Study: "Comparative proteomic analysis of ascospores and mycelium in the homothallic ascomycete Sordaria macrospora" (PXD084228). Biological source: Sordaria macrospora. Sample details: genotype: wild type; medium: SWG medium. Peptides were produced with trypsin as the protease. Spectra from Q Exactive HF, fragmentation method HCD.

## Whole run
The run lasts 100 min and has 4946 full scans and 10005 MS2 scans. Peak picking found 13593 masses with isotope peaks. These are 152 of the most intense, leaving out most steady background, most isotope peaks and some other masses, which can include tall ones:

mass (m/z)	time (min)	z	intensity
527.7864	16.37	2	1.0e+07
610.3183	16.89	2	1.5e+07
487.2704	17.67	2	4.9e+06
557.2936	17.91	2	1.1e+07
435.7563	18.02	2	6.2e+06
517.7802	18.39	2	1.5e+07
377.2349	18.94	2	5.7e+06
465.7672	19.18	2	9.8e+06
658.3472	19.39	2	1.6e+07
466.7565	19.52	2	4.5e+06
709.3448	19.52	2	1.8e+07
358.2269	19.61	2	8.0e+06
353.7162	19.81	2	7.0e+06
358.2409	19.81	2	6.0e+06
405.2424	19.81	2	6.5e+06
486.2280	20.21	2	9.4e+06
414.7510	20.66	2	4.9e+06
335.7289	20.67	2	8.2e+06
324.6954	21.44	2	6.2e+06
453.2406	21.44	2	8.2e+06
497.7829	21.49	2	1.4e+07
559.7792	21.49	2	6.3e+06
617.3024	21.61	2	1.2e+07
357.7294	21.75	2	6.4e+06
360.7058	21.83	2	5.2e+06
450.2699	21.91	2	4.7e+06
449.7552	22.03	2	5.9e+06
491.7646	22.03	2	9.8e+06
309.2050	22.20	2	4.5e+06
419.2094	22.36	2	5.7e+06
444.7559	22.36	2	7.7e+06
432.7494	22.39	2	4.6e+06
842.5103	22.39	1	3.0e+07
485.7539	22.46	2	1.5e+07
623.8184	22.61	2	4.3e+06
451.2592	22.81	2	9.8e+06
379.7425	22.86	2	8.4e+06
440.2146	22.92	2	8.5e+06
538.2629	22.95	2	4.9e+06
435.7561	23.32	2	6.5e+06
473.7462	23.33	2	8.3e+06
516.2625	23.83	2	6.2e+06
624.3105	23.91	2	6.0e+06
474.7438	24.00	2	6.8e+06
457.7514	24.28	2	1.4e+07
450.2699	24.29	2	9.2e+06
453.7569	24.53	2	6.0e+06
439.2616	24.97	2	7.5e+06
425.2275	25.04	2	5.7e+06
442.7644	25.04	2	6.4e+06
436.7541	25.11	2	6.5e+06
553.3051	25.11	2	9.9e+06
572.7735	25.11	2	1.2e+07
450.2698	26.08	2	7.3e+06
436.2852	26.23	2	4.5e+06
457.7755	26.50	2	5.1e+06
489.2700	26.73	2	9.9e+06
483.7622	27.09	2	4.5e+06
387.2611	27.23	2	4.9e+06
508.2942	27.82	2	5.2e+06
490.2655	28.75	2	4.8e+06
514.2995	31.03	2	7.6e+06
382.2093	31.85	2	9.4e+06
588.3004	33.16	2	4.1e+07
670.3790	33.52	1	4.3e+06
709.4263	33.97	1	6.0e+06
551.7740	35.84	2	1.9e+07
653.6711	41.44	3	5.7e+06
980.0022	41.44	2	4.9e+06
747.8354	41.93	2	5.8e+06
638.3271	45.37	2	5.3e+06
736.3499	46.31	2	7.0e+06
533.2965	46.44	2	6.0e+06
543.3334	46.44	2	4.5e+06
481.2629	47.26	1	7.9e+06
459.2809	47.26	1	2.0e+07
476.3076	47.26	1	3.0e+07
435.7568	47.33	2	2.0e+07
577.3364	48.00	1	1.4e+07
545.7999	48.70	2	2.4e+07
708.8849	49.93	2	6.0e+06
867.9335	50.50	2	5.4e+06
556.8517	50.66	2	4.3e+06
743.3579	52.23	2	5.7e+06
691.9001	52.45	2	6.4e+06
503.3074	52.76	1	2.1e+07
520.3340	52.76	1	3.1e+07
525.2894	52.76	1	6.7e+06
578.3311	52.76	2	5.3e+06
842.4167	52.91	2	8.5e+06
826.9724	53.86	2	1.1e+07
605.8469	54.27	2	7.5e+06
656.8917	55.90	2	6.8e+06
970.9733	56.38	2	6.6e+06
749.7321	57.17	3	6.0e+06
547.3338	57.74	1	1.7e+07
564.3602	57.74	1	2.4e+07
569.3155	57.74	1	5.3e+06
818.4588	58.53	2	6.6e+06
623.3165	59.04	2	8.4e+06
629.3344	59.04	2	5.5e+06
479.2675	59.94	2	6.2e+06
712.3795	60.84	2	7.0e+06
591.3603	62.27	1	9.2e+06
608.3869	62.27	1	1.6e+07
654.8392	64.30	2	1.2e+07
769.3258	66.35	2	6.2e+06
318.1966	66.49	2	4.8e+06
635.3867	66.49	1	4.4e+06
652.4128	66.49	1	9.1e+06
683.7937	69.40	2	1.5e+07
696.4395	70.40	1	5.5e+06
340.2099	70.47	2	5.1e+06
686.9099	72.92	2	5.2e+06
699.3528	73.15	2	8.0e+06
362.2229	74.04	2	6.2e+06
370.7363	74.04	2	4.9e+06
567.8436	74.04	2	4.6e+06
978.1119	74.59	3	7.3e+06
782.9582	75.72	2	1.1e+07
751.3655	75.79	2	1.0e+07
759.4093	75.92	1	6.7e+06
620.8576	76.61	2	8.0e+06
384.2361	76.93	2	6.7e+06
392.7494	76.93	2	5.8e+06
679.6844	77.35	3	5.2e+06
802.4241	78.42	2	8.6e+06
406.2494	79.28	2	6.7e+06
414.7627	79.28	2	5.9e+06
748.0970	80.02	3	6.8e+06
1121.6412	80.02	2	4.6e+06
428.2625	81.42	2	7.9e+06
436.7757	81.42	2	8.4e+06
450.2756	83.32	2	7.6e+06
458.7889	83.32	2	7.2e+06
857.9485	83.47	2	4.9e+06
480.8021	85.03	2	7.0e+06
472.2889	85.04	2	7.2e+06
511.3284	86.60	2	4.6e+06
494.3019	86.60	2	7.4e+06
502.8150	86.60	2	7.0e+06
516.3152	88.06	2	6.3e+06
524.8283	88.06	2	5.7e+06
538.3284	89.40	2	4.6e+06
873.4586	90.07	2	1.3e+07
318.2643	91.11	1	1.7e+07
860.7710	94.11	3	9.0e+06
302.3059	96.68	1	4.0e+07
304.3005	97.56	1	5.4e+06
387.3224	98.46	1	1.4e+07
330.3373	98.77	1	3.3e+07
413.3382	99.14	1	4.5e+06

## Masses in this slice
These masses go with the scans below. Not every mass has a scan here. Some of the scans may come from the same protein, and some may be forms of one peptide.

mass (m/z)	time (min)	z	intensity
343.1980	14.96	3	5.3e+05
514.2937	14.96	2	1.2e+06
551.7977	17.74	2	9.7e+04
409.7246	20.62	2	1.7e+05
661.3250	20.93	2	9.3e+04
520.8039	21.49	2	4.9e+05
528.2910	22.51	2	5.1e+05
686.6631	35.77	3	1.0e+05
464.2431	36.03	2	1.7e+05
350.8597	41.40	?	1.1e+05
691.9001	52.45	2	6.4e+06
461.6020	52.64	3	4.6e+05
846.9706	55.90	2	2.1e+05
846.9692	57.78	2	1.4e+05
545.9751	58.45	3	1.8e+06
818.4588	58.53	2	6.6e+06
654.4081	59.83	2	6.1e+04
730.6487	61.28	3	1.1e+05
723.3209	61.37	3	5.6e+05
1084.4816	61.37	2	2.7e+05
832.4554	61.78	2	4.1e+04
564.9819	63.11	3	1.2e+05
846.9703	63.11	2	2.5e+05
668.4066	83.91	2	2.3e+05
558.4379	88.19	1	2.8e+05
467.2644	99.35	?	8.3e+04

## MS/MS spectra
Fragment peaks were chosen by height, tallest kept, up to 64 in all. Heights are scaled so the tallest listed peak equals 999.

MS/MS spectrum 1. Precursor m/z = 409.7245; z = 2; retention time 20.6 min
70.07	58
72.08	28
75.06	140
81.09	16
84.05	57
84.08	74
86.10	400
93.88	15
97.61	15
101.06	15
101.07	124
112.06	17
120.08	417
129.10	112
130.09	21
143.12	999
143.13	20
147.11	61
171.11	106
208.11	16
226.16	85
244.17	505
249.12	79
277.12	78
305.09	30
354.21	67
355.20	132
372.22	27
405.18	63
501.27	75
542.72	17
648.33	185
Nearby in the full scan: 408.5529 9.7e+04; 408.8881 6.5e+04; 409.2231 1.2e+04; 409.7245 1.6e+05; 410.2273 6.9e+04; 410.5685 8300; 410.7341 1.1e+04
Peaks accounted for: 147.11: y1, 244.17: y2, 372.22: y3, 501.27: y4, 648.33: y5, 171.11: b2, 129.10: y1-H2O, 130.09: y1-NH3, 226.16: y2-H2O, 354.21: y3-H2O, 355.20: y3-NH3, 143.12: a2, 249.12: internal FE-CO, 277.12: internal FE, 405.18: internal FEQ, 70.07: Imm-P, 84.05: Imm-E-H2O, 84.08: Imm-K-NH3, 86.10: Imm-L/I, 101.07: Imm-Q, 120.08: Imm-F
Top candidate: GIFEQPK (almost certain)
From: Histone H1 (SMACR_05926, A0A8S8ZTV5)

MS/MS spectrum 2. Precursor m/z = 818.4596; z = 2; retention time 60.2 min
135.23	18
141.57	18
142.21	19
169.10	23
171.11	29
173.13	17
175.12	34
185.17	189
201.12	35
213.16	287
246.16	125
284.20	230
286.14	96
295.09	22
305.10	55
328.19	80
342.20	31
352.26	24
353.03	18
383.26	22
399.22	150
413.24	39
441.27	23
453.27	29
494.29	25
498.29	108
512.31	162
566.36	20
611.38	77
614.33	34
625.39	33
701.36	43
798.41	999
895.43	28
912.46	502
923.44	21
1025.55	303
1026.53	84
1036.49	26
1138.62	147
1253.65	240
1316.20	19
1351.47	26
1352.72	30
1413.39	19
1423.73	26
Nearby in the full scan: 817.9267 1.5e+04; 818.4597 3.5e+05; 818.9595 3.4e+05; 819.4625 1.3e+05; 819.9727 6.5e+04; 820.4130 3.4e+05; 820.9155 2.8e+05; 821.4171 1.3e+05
Peaks accounted for: 175.12: y1, 246.16: y2, 614.33: y6, 701.36: y7, 798.41: y8, 912.46: y9, 1025.55: y10, 1138.62: y11, 1253.65: y12, 1352.72: y13, 213.16: b2, 284.20: b3, 383.26: b4, 498.29: b5, 611.38: b6, 895.43: y9-NH3, 185.17: a2, 169.10: internal PA, 171.11: internal AV, 286.14: internal AVD, 328.19: internal VDL, 342.20: internal DLL, 399.22: internal LAVD, 441.27: internal VDLL
Top candidate: VLAVDLLNPSPAAEAR (almost certain)
From: 40S ribosomal protein S27 (SMACR_01302, A0A8S8ZXK5)

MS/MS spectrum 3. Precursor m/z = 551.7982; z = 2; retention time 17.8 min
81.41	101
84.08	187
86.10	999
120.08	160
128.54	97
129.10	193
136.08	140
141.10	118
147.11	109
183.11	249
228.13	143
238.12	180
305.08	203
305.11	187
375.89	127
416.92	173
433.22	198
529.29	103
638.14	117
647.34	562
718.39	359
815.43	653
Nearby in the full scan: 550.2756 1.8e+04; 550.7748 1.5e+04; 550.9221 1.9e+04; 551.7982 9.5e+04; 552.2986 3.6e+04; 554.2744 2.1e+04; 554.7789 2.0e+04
Peaks accounted for: none made
Top candidate: no peptide assigned

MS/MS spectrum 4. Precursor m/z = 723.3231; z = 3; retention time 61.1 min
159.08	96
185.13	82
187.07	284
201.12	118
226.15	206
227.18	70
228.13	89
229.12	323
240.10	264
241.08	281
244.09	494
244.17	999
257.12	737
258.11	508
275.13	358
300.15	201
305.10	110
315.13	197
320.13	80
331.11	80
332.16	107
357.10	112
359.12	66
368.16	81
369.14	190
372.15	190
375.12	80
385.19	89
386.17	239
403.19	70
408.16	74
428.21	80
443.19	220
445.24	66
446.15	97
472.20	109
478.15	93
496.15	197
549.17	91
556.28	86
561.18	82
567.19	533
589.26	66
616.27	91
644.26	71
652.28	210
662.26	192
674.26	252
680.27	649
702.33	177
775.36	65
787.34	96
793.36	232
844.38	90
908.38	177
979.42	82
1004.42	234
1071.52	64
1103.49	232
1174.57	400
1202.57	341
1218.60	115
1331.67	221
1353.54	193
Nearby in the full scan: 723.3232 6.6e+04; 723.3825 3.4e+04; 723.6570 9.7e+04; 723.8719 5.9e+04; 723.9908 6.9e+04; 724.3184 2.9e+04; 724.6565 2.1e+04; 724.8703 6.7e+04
Peaks accounted for: 275.13: y2, 403.19: y3, 589.26: y5, 702.33: y6, 496.15: b4, 567.19: b5, 680.27: b6, 793.36: b7, 908.38: b8, 979.42: b9, 1353.54: b13, 257.12: y2-H2O, 258.11: y2-NH3, 386.17: y3-NH3, 331.11: b3-H2O, 478.15: b4-H2O, 549.17: b5-H2O, 616.27: b6-CH4SO, 662.26: b6-H2O, 775.36: b7-H2O, 844.38: b8-CH4SO, 652.28: a6, 244.09: internal DAG, 300.15: internal LDA, 315.13: internal ADQ, 320.13: internal TM(+15.99)A, 332.16: internal M(+15.99)AI, 359.12: internal DAGD, 372.15: internal DQQ, 375.12: internal GDSD, 428.21: internal LADQ, 443.19: internal ADQQ
Top candidate: C(+57.02)STM(+15.99)AILDAGDSDILADQQQ (almost certain)
From: Ribosomal protein eL8/eL30/eS12/Gadd45 domain-containing protein (SMACR_05515, A0A8S8ZXR1)

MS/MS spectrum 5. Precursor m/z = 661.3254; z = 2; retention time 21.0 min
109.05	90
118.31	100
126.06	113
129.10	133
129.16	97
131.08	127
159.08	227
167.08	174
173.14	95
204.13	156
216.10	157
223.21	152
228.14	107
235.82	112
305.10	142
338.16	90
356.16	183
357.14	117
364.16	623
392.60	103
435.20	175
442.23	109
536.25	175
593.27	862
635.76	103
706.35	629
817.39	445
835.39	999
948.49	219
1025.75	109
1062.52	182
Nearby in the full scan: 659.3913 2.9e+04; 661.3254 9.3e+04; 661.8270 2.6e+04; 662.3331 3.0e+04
Peaks accounted for: 204.13: y2, 364.16: y3, 435.20: y4, 536.25: y5, 593.27: y6, 706.35: y7, 835.39: y8, 1062.52: y10, 159.08: b2, 129.10: y1-H2O, 817.39: y8-H2O, 356.16: b4-H2O, 357.14: b4-NH3, 131.08: a2, 216.10: internal TN, 228.14: internal NI
Top candidate: TGTNIELGTAC(+57.02)GK (almost certain)
From: Ribosomal protein eL8/eL30/eS12/Gadd45 domain-containing protein (SMACR_05515, A0A8S8ZXR1)

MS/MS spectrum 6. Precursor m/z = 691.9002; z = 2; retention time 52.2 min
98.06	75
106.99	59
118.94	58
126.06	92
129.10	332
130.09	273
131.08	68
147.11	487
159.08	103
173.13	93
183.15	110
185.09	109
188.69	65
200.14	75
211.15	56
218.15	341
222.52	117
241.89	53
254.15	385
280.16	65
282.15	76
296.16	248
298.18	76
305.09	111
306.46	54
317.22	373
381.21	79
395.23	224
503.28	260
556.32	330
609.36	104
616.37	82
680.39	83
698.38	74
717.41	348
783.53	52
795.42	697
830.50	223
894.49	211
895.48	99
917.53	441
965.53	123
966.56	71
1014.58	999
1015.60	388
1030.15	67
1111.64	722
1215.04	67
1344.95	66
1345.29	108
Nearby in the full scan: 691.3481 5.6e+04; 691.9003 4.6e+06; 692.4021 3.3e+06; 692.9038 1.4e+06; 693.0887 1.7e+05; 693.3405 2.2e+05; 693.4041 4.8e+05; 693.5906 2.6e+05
Peaks accounted for: 147.11: y1, 218.15: y2, 317.22: y3, 503.28: y5, 616.37: y6, 717.41: y7, 830.50: y8, 917.53: y9, 1014.58: y10, 1111.64: y11, 556.32: y11²⁺, 159.08: b2, 129.10: y1-H2O, 130.09: y1-NH3, 200.14: y2-H2O, 254.15: b3-H2O, 131.08: a2, 183.15: internal LP-CO, 185.09: internal PS, 211.15: internal LP, 280.16: internal SLP-H2O, 282.15: internal PPS, 298.18: internal SLP, 395.23: internal SLPP, 609.36: internal PPSLTI
Top candidate: ASLPPSLTIADVAK (almost certain)
From: 60S ribosomal protein L38 (SMACR_03089, A0A8S8ZGZ8)

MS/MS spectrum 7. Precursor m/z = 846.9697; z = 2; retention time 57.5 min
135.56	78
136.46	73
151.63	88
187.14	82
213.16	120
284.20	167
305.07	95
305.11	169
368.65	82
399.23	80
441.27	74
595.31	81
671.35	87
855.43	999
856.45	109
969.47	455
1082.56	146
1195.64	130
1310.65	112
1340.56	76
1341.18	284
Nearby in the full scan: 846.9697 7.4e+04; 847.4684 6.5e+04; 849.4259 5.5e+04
Against scan 2, the neutral mass is about 57.02 Da heavier. Shared peaks include scan 2's b2 and b3. Shifted by that mass: scan 2's y6 to 671.35, y8 to 855.43, y9 to 969.47, y10 to 1082.56, y11 to 1195.64.
Peaks accounted for: 671.35: y6, 855.43: y8, 969.47: y9, 1082.56: y10, 1195.64: y11, 213.16: b2, 284.20: b3, 399.23: internal LAVD, 441.27: internal VDLL
Top candidate: VLAVDLLNPSPAAE(+57.02)AR (more likely than not)
From: 40S ribosomal protein S27 (SMACR_01302, A0A8S8ZXK5), if the peptide is right

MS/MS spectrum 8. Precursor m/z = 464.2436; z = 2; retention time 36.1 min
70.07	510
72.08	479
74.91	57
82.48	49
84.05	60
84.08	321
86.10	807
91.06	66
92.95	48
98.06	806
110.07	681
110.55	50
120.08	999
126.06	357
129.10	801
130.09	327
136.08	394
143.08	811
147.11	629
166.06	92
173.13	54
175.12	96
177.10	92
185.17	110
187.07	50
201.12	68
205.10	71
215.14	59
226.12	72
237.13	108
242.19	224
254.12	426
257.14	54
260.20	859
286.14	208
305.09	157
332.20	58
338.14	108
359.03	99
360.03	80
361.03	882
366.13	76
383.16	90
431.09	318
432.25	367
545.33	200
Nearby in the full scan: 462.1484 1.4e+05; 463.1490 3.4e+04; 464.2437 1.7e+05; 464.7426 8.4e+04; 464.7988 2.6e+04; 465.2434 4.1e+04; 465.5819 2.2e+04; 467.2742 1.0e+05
Peaks accounted for: 147.11: y1, 260.20: y2, 432.25: y4, 545.33: y5, 126.06: b1, 254.12: b2, 383.16: b3, 129.10: y1-H2O, 130.09: y1-NH3, 242.19: y2-H2O, 366.13: b3-NH3, 98.06: a1, 226.12: a2, 286.14: internal IGD, 70.07: Imm-P, 84.05: Imm-E-H2O, 84.08: Imm-K-NH3, 86.10: Imm-L/I
Top candidate: (+27.99)-PQEIGDIK (highly likely)
From: 60S ribosomal protein L38 (SMACR_03089, A0A8S8ZGZ8)

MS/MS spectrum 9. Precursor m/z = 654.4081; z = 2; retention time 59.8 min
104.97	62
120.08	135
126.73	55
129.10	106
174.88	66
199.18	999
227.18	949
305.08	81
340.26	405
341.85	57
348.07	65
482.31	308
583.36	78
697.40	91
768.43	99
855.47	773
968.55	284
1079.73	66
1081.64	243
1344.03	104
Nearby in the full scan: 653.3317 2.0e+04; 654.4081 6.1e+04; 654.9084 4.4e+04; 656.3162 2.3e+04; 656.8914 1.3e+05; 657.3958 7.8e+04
Peaks accounted for: 482.31: y4, 583.36: y5, 697.40: y6, 768.43: y7, 855.47: y8, 968.55: y9, 1081.64: y10, 227.18: b2, 340.26: b3, 199.18: a2
Top candidate: LILISANTPPLR (almost certain)
From: Ribosomal protein eL8/eL30/eS12/Gadd45 domain-containing protein (SMACR_05515, A0A8S8ZXR1)

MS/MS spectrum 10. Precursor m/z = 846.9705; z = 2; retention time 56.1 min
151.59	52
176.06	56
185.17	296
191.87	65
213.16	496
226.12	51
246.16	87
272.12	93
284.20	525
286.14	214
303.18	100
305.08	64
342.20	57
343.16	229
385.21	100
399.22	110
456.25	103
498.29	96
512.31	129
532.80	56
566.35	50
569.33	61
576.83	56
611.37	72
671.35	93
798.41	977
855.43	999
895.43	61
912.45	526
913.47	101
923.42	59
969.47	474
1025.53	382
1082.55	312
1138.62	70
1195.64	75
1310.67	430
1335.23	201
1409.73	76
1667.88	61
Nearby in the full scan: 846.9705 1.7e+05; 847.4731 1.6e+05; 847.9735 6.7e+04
Against scan 2, the neutral mass is about 57.02 Da heavier. Recurring here: scan 2's b2, b3, b5, b6 and y2. Shifted by that mass: scan 2's y6 to 671.35, y8 to 855.43, y9 to 969.47, y10 to 1082.55, y11 to 1195.64.
Peaks accounted for: 246.16: y2, 671.35: y6, 855.43: y8, 969.47: y9, 1082.55: y10, 1195.64: y11, 1310.67: y12, 1409.73: y13, 213.16: b2, 284.20: b3, 498.29: b5, 611.37: b6, 185.17: a2, 286.14: internal AVD, 399.22: internal LAVD, 456.25: internal DLLN
Top candidate: VLAVDLLNPSPAAE(+57.02)AR (more likely than not)
From: 40S ribosomal protein S27 (SMACR_01302, A0A8S8ZXK5), if the peptide is right

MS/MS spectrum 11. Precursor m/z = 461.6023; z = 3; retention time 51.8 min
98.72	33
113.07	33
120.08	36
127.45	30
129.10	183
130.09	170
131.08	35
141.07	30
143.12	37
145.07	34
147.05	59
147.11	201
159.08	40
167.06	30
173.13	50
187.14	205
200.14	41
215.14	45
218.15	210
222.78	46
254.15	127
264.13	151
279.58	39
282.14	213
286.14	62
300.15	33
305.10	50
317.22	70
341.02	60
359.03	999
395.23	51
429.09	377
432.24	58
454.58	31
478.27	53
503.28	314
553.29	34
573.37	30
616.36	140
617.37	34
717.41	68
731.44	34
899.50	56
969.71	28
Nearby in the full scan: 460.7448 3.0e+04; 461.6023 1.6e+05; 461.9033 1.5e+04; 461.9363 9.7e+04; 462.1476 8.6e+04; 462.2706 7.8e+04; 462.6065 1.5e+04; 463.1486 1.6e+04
Same neutral mass as scan 6, at another charge and at about the same time. Recurring here: that scan's b2, y1, y2, y3, y5, y6 and y7.
Peaks accounted for: 147.11: y1, 218.15: y2, 317.22: y3, 432.24: y4, 503.28: y5, 616.36: y6, 717.41: y7, 159.08: b2, 553.29: b6, 129.10: y1-H2O, 130.09: y1-NH3, 200.14: y2-H2O, 899.50: y9-H2O, 141.07: b2-H2O, 254.15: b3-H2O, 131.08: a2, 264.13: internal PPS-H2O, 282.14: internal PPS, 286.14: internal ADV, 300.15: internal IAD, 395.23: internal SLPP
Top candidate: ASLPPSLTIADVAK (almost certain)
From: 60S ribosomal protein L38 (SMACR_03089, A0A8S8ZGZ8)

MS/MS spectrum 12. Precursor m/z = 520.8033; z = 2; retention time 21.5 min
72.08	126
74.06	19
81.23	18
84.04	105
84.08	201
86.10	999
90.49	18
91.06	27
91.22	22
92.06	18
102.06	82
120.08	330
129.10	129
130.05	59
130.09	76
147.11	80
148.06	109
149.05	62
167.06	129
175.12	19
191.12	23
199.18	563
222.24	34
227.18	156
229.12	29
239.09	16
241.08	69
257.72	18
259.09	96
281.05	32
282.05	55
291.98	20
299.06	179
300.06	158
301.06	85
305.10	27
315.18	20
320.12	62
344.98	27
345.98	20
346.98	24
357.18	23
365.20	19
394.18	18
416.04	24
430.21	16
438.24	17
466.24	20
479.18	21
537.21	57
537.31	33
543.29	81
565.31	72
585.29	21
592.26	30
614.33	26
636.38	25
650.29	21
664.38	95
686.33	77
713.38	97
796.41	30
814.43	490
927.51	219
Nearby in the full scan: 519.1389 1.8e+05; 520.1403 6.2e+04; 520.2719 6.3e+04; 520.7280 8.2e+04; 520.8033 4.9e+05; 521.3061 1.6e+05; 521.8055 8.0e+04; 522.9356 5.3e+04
Peaks accounted for: none made
Top candidate: no confident match

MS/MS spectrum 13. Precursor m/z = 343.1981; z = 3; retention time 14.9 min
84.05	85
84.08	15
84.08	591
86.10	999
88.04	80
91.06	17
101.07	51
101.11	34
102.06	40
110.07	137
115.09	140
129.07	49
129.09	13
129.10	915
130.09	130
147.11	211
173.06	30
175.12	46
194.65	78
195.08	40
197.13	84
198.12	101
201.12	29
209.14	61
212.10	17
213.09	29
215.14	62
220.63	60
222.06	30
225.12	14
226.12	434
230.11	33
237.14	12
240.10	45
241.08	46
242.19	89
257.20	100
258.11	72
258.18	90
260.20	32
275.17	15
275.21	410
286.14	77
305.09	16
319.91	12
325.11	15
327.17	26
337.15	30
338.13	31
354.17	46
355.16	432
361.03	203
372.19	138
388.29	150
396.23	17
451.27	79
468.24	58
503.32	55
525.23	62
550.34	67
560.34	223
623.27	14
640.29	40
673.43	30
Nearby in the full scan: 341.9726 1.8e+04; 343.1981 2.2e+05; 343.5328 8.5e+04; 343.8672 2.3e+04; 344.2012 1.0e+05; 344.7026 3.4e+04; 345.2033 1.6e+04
Peaks accounted for: 147.11: y1, 275.21: y2, 388.29: y3, 194.65: y3²⁺, 503.32: y4, 560.34: y5, 673.43: y6, 226.12: b2, 355.16: b3, 468.24: b4, 640.29: b6, 129.10: y1-H2O, 130.09: y1-NH3, 257.20: y2-H2O, 258.18: y2-NH3, 337.15: b3-H2O, 338.13: b3-NH3, 623.27: b6-NH3, 198.12: a2, 327.17: a3, 173.06: internal GD, 230.11: internal QE-CO, 240.10: internal QE-H2O, 242.19: internal IK, 258.11: internal QE, 286.14: internal IGD, 84.05: Imm-E-H2O, 84.08: Imm-K-NH3, 86.10: Imm-L/I, 88.04: Imm-D, 101.07: Imm-Q, 101.11: Imm-K, 102.06: Imm-E
Top candidate: PQEIGDIKK (almost certain)
From: 60S ribosomal protein L38 (SMACR_03089, A0A8S8ZGZ8)

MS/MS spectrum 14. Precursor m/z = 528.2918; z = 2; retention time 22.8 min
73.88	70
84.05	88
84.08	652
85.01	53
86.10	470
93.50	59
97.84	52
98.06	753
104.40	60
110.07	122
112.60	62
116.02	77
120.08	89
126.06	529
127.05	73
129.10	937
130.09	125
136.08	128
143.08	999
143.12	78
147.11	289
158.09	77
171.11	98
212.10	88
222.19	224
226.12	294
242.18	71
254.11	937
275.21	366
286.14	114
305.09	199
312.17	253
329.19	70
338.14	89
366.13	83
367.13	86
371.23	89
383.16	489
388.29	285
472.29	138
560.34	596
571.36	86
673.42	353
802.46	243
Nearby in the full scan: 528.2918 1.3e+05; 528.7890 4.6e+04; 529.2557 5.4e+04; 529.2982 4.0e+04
Compared with scan 13, the neutral mass is about 28.00 Da heavier. Recurring here: that scan's y1, y2, y3, y5 and y6. Shifted by that mass: that scan's b2 to 254.11, b3 to 383.16.
Peaks accounted for: 147.11: y1, 275.21: y2, 388.29: y3, 560.34: y5, 673.42: y6, 802.46: y7, 126.06: b1, 254.11: b2, 383.16: b3, 129.10: y1-H2O, 130.09: y1-NH3, 366.13: b3-NH3, 98.06: a1, 226.12: a2, 143.12: internal IG-CO, 171.11: internal IG, 242.18: internal IK, 286.14: internal IGD, 84.05: Imm-E-H2O, 84.08: Imm-K-NH3, 86.10: Imm-L/I
Top candidate: (+27.99)-PQEIGDIKK (highly likely)
From: 60S ribosomal protein L38 (SMACR_03089, A0A8S8ZGZ8)

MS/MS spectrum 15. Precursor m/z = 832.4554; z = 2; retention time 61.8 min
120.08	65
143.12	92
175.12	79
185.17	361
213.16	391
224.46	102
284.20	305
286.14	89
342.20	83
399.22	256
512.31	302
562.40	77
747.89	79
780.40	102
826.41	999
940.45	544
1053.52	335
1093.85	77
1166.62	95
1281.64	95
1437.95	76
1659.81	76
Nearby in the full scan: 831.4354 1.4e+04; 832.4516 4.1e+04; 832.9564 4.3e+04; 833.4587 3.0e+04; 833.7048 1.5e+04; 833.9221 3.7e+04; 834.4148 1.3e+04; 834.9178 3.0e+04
Against scan 2, the neutral mass is about 27.99 Da heavier. Recurring here: scan 2's b2, b3 and y1. Moved by the same mass: scan 2's y8 to 826.41, y9 to 940.45, y10 to 1053.52, y11 to 1166.62, y12 to 1281.64.
Peaks accounted for: 175.12: y1, 826.41: y8, 940.45: y9, 1053.52: y10, 1166.62: y11, 1281.64: y12, 213.16: b2, 284.20: b3, 185.17: a2, 286.14: internal AVD, 399.22: internal LAVD
Top candidate: VLAVDLLNPS(+27.99)PAAEAR (more likely than not)
From: 40S ribosomal protein S27 (SMACR_01302, A0A8S8ZXK5), if the peptide is right

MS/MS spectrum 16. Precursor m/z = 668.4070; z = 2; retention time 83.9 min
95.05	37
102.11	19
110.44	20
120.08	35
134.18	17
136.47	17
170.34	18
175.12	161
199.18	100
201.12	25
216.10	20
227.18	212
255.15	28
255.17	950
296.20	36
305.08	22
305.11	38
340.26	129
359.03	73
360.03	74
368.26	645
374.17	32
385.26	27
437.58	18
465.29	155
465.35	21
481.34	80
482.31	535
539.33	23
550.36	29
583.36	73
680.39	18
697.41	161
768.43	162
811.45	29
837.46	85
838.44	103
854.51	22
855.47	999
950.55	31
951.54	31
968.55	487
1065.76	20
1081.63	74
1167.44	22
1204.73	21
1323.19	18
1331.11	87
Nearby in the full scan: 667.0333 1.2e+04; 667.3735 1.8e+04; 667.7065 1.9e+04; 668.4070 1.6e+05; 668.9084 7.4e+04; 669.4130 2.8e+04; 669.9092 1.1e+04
Compared with scan 9, the neutral mass is about 28.00 Da heavier. Shared peaks include that scan's y4, y5, y6, y7, y8 and y9. Shifted by that mass: that scan's b2 to 255.17, b3 to 368.26.
Peaks accounted for: 175.12: y1, 385.26: y3, 482.31: y4, 583.36: y5, 697.41: y6, 768.43: y7, 855.47: y8, 968.55: y9, 255.17: b2, 368.26: b3, 481.34: b4, 854.51: b8, 951.54: b9, 465.29: y4-NH3, 838.44: y8-NH3, 950.55: y9-H2O, 550.36: b5-H2O, 227.18: a2, 340.26: a3, 201.12: internal IS, 216.10: internal NT, 374.17: internal SANT
Top candidate: (+27.99)-LILISANTPPLR (highly likely)
From: Ribosomal protein eL8/eL30/eS12/Gadd45 domain-containing protein (SMACR_05515, A0A8S8ZXR1)

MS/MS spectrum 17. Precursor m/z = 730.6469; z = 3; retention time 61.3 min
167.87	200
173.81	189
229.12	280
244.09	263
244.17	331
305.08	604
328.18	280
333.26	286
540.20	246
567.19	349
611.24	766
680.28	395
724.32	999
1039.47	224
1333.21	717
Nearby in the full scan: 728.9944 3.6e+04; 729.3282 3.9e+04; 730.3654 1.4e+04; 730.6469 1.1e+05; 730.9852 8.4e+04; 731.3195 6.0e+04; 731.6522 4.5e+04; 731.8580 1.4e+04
Peaks accounted for: 540.20: y4, 611.24: y5, 724.32: y6, 1039.47: y9, 567.19: b5, 680.28: b6, 229.12: internal LD, 244.09: internal DAG
Top candidate: C(+57.02)STM(+15.99)AILDAGDSDILADQQQ with a sodium ion in place of a proton (+21.982 Da); the site is not settled (about even)
From: Ribosomal protein eL8/eL30/eS12/Gadd45 domain-containing protein (SMACR_05515, A0A8S8ZXR1), if the peptide is right

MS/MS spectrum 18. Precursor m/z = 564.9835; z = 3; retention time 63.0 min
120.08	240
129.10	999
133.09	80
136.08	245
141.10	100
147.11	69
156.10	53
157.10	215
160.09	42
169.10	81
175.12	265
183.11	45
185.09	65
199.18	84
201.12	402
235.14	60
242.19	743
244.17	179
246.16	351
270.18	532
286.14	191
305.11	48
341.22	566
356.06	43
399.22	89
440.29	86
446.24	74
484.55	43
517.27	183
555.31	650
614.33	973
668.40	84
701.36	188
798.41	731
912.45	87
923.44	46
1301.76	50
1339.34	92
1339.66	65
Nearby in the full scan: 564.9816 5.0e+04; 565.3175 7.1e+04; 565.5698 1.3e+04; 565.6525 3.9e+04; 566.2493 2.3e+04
Compared with scan 2, the neutral mass is about 57.02 Da heavier. The peaks in common include scan 2's y1, y2, y6, y7, y8 and y9. Moved by the same mass: that scan's b2 to 270.18, b3 to 341.22, b4 to 440.29, b5 to 555.31, b6 to 668.40.
Peaks accounted for: 175.12: y1, 246.16: y2, 446.24: y4, 517.27: y5, 614.33: y6, 701.36: y7, 798.41: y8, 912.45: y9, 157.10: b1, 270.18: b2, 341.22: b3, 440.29: b4, 555.31: b5, 668.40: b6, 129.10: a1, 242.19: a2, 141.10: internal PA-CO, 169.10: internal PA, 185.09: internal PS, 286.14: internal AVD, 399.22: internal LAVD
Top candidate: (+57.02)-VLAVDLLNPSPAAEAR (highly likely)
From: 40S ribosomal protein S27 (SMACR_01302, A0A8S8ZXK5)

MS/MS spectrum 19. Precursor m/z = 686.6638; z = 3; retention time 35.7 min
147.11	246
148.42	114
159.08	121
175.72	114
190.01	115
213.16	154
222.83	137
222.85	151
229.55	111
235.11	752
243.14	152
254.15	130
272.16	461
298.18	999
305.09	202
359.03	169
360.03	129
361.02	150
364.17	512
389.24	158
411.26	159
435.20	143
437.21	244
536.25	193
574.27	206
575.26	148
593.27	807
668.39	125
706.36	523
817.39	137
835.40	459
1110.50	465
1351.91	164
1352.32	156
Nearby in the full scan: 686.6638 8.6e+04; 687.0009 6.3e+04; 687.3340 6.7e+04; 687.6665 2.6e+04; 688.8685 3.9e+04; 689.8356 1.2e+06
Relative to scan 5, this peptide measures about 736.33 Da heavier. Recurring here: scan 5's y3, y4, y5, y6, y7 and y8.
Peaks accounted for: 147.11: y1, 364.17: y3, 435.20: y4, 536.25: y5, 593.27: y6, 706.36: y7, 835.40: y8, 437.21: b4, 574.27: b5, 1110.50: b10, 575.26: y6-H2O, 817.39: y8-H2O, 272.16: a3, 159.08: internal TG, 243.14: internal IE
Top candidate: (+27.99)-TAVHHYTGTNIELGTAC(+57.02)GK (highly likely)
From: Ribosomal protein eL8/eL30/eS12/Gadd45 domain-containing protein (SMACR_05515, A0A8S8ZXR1)

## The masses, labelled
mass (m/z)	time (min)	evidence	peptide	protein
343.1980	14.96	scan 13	PQEIGDIKK	60S ribosomal protein L38 (A0A8S8ZGZ8)
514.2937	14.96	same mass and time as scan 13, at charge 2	PQEIGDIKK	60S ribosomal protein L38 (A0A8S8ZGZ8)
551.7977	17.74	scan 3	unknown	-
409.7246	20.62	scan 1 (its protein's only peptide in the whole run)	GIFEQPK	Histone H1 (A0A8S8ZTV5) (rests on one peptide)
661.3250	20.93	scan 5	TGTNIELGTAC(+57.02)GK	Ribosomal protein eL8/eL30/eS12/Gadd45 domain-containing protein (A0A8S8ZXR1)
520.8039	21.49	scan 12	unknown	-
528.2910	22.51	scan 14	(+27.99)-PQEIGDIKK	60S ribosomal protein L38 (A0A8S8ZGZ8)
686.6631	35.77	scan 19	(+27.99)-TAVHHYTGTNIELGTAC(+57.02)GK	Ribosomal protein eL8/eL30/eS12/Gadd45 domain-containing protein (A0A8S8ZXR1)
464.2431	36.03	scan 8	(+27.99)-PQEIGDIK	60S ribosomal protein L38 (A0A8S8ZGZ8)
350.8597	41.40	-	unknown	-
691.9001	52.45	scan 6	ASLPPSLTIADVAK	60S ribosomal protein L38 (A0A8S8ZGZ8)
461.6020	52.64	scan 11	ASLPPSLTIADVAK	60S ribosomal protein L38 (A0A8S8ZGZ8)
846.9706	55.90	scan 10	VLAVDLLNPSPAAE(+57.02)AR (uncertain)	40S ribosomal protein S27 (A0A8S8ZXK5), if the peptide is right
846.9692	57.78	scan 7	VLAVDLLNPSPAAE(+57.02)AR (uncertain)	40S ribosomal protein S27 (A0A8S8ZXK5), if the peptide is right
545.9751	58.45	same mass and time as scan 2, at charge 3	VLAVDLLNPSPAAEAR	40S ribosomal protein S27 (A0A8S8ZXK5)
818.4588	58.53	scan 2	VLAVDLLNPSPAAEAR	40S ribosomal protein S27 (A0A8S8ZXK5)
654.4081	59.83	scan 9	LILISANTPPLR	Ribosomal protein eL8/eL30/eS12/Gadd45 domain-containing protein (A0A8S8ZXR1)
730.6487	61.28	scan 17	C(+57.02)STM(+15.99)AILDAGDSDILADQQQ and a sodium ion in place of a proton (+21.982 Da), position not fixed by the fragments (only a guess)	Ribosomal protein eL8/eL30/eS12/Gadd45 domain-containing protein (A0A8S8ZXR1), if the peptide is right
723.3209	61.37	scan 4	C(+57.02)STM(+15.99)AILDAGDSDILADQQQ	Ribosomal protein eL8/eL30/eS12/Gadd45 domain-containing protein (A0A8S8ZXR1)
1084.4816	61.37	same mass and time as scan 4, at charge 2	C(+57.02)STM(+15.99)AILDAGDSDILADQQQ	Ribosomal protein eL8/eL30/eS12/Gadd45 domain-containing protein (A0A8S8ZXR1)
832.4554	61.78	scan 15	VLAVDLLNPS(+27.99)PAAEAR (uncertain)	40S ribosomal protein S27 (A0A8S8ZXK5), if the peptide is right
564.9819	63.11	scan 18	(+57.02)-VLAVDLLNPSPAAEAR	40S ribosomal protein S27 (A0A8S8ZXK5)
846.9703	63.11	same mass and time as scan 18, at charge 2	(+57.02)-VLAVDLLNPSPAAEAR	40S ribosomal protein S27 (A0A8S8ZXK5)
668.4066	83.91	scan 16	(+27.99)-LILISANTPPLR	Ribosomal protein eL8/eL30/eS12/Gadd45 domain-containing protein (A0A8S8ZXR1)
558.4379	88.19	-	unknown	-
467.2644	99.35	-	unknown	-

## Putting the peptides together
- Scans 4, 5, 9, 16 and 19: 4 peptides of Ribosomal protein eL8/eL30/eS12/Gadd45 domain-containing protein (SMACR_05515, A0A8S8ZXR1). These scans cover residues 44-55, 68-86 and 90-109 of its 109 residues. Scan 17 may belong here too.
- Scans 6, 8, 11, 13 and 14: 3 peptides of 60S ribosomal protein L38 (SMACR_03089, A0A8S8ZGZ8). These scans cover residues 2-10 and 60-73 of its 80 residues.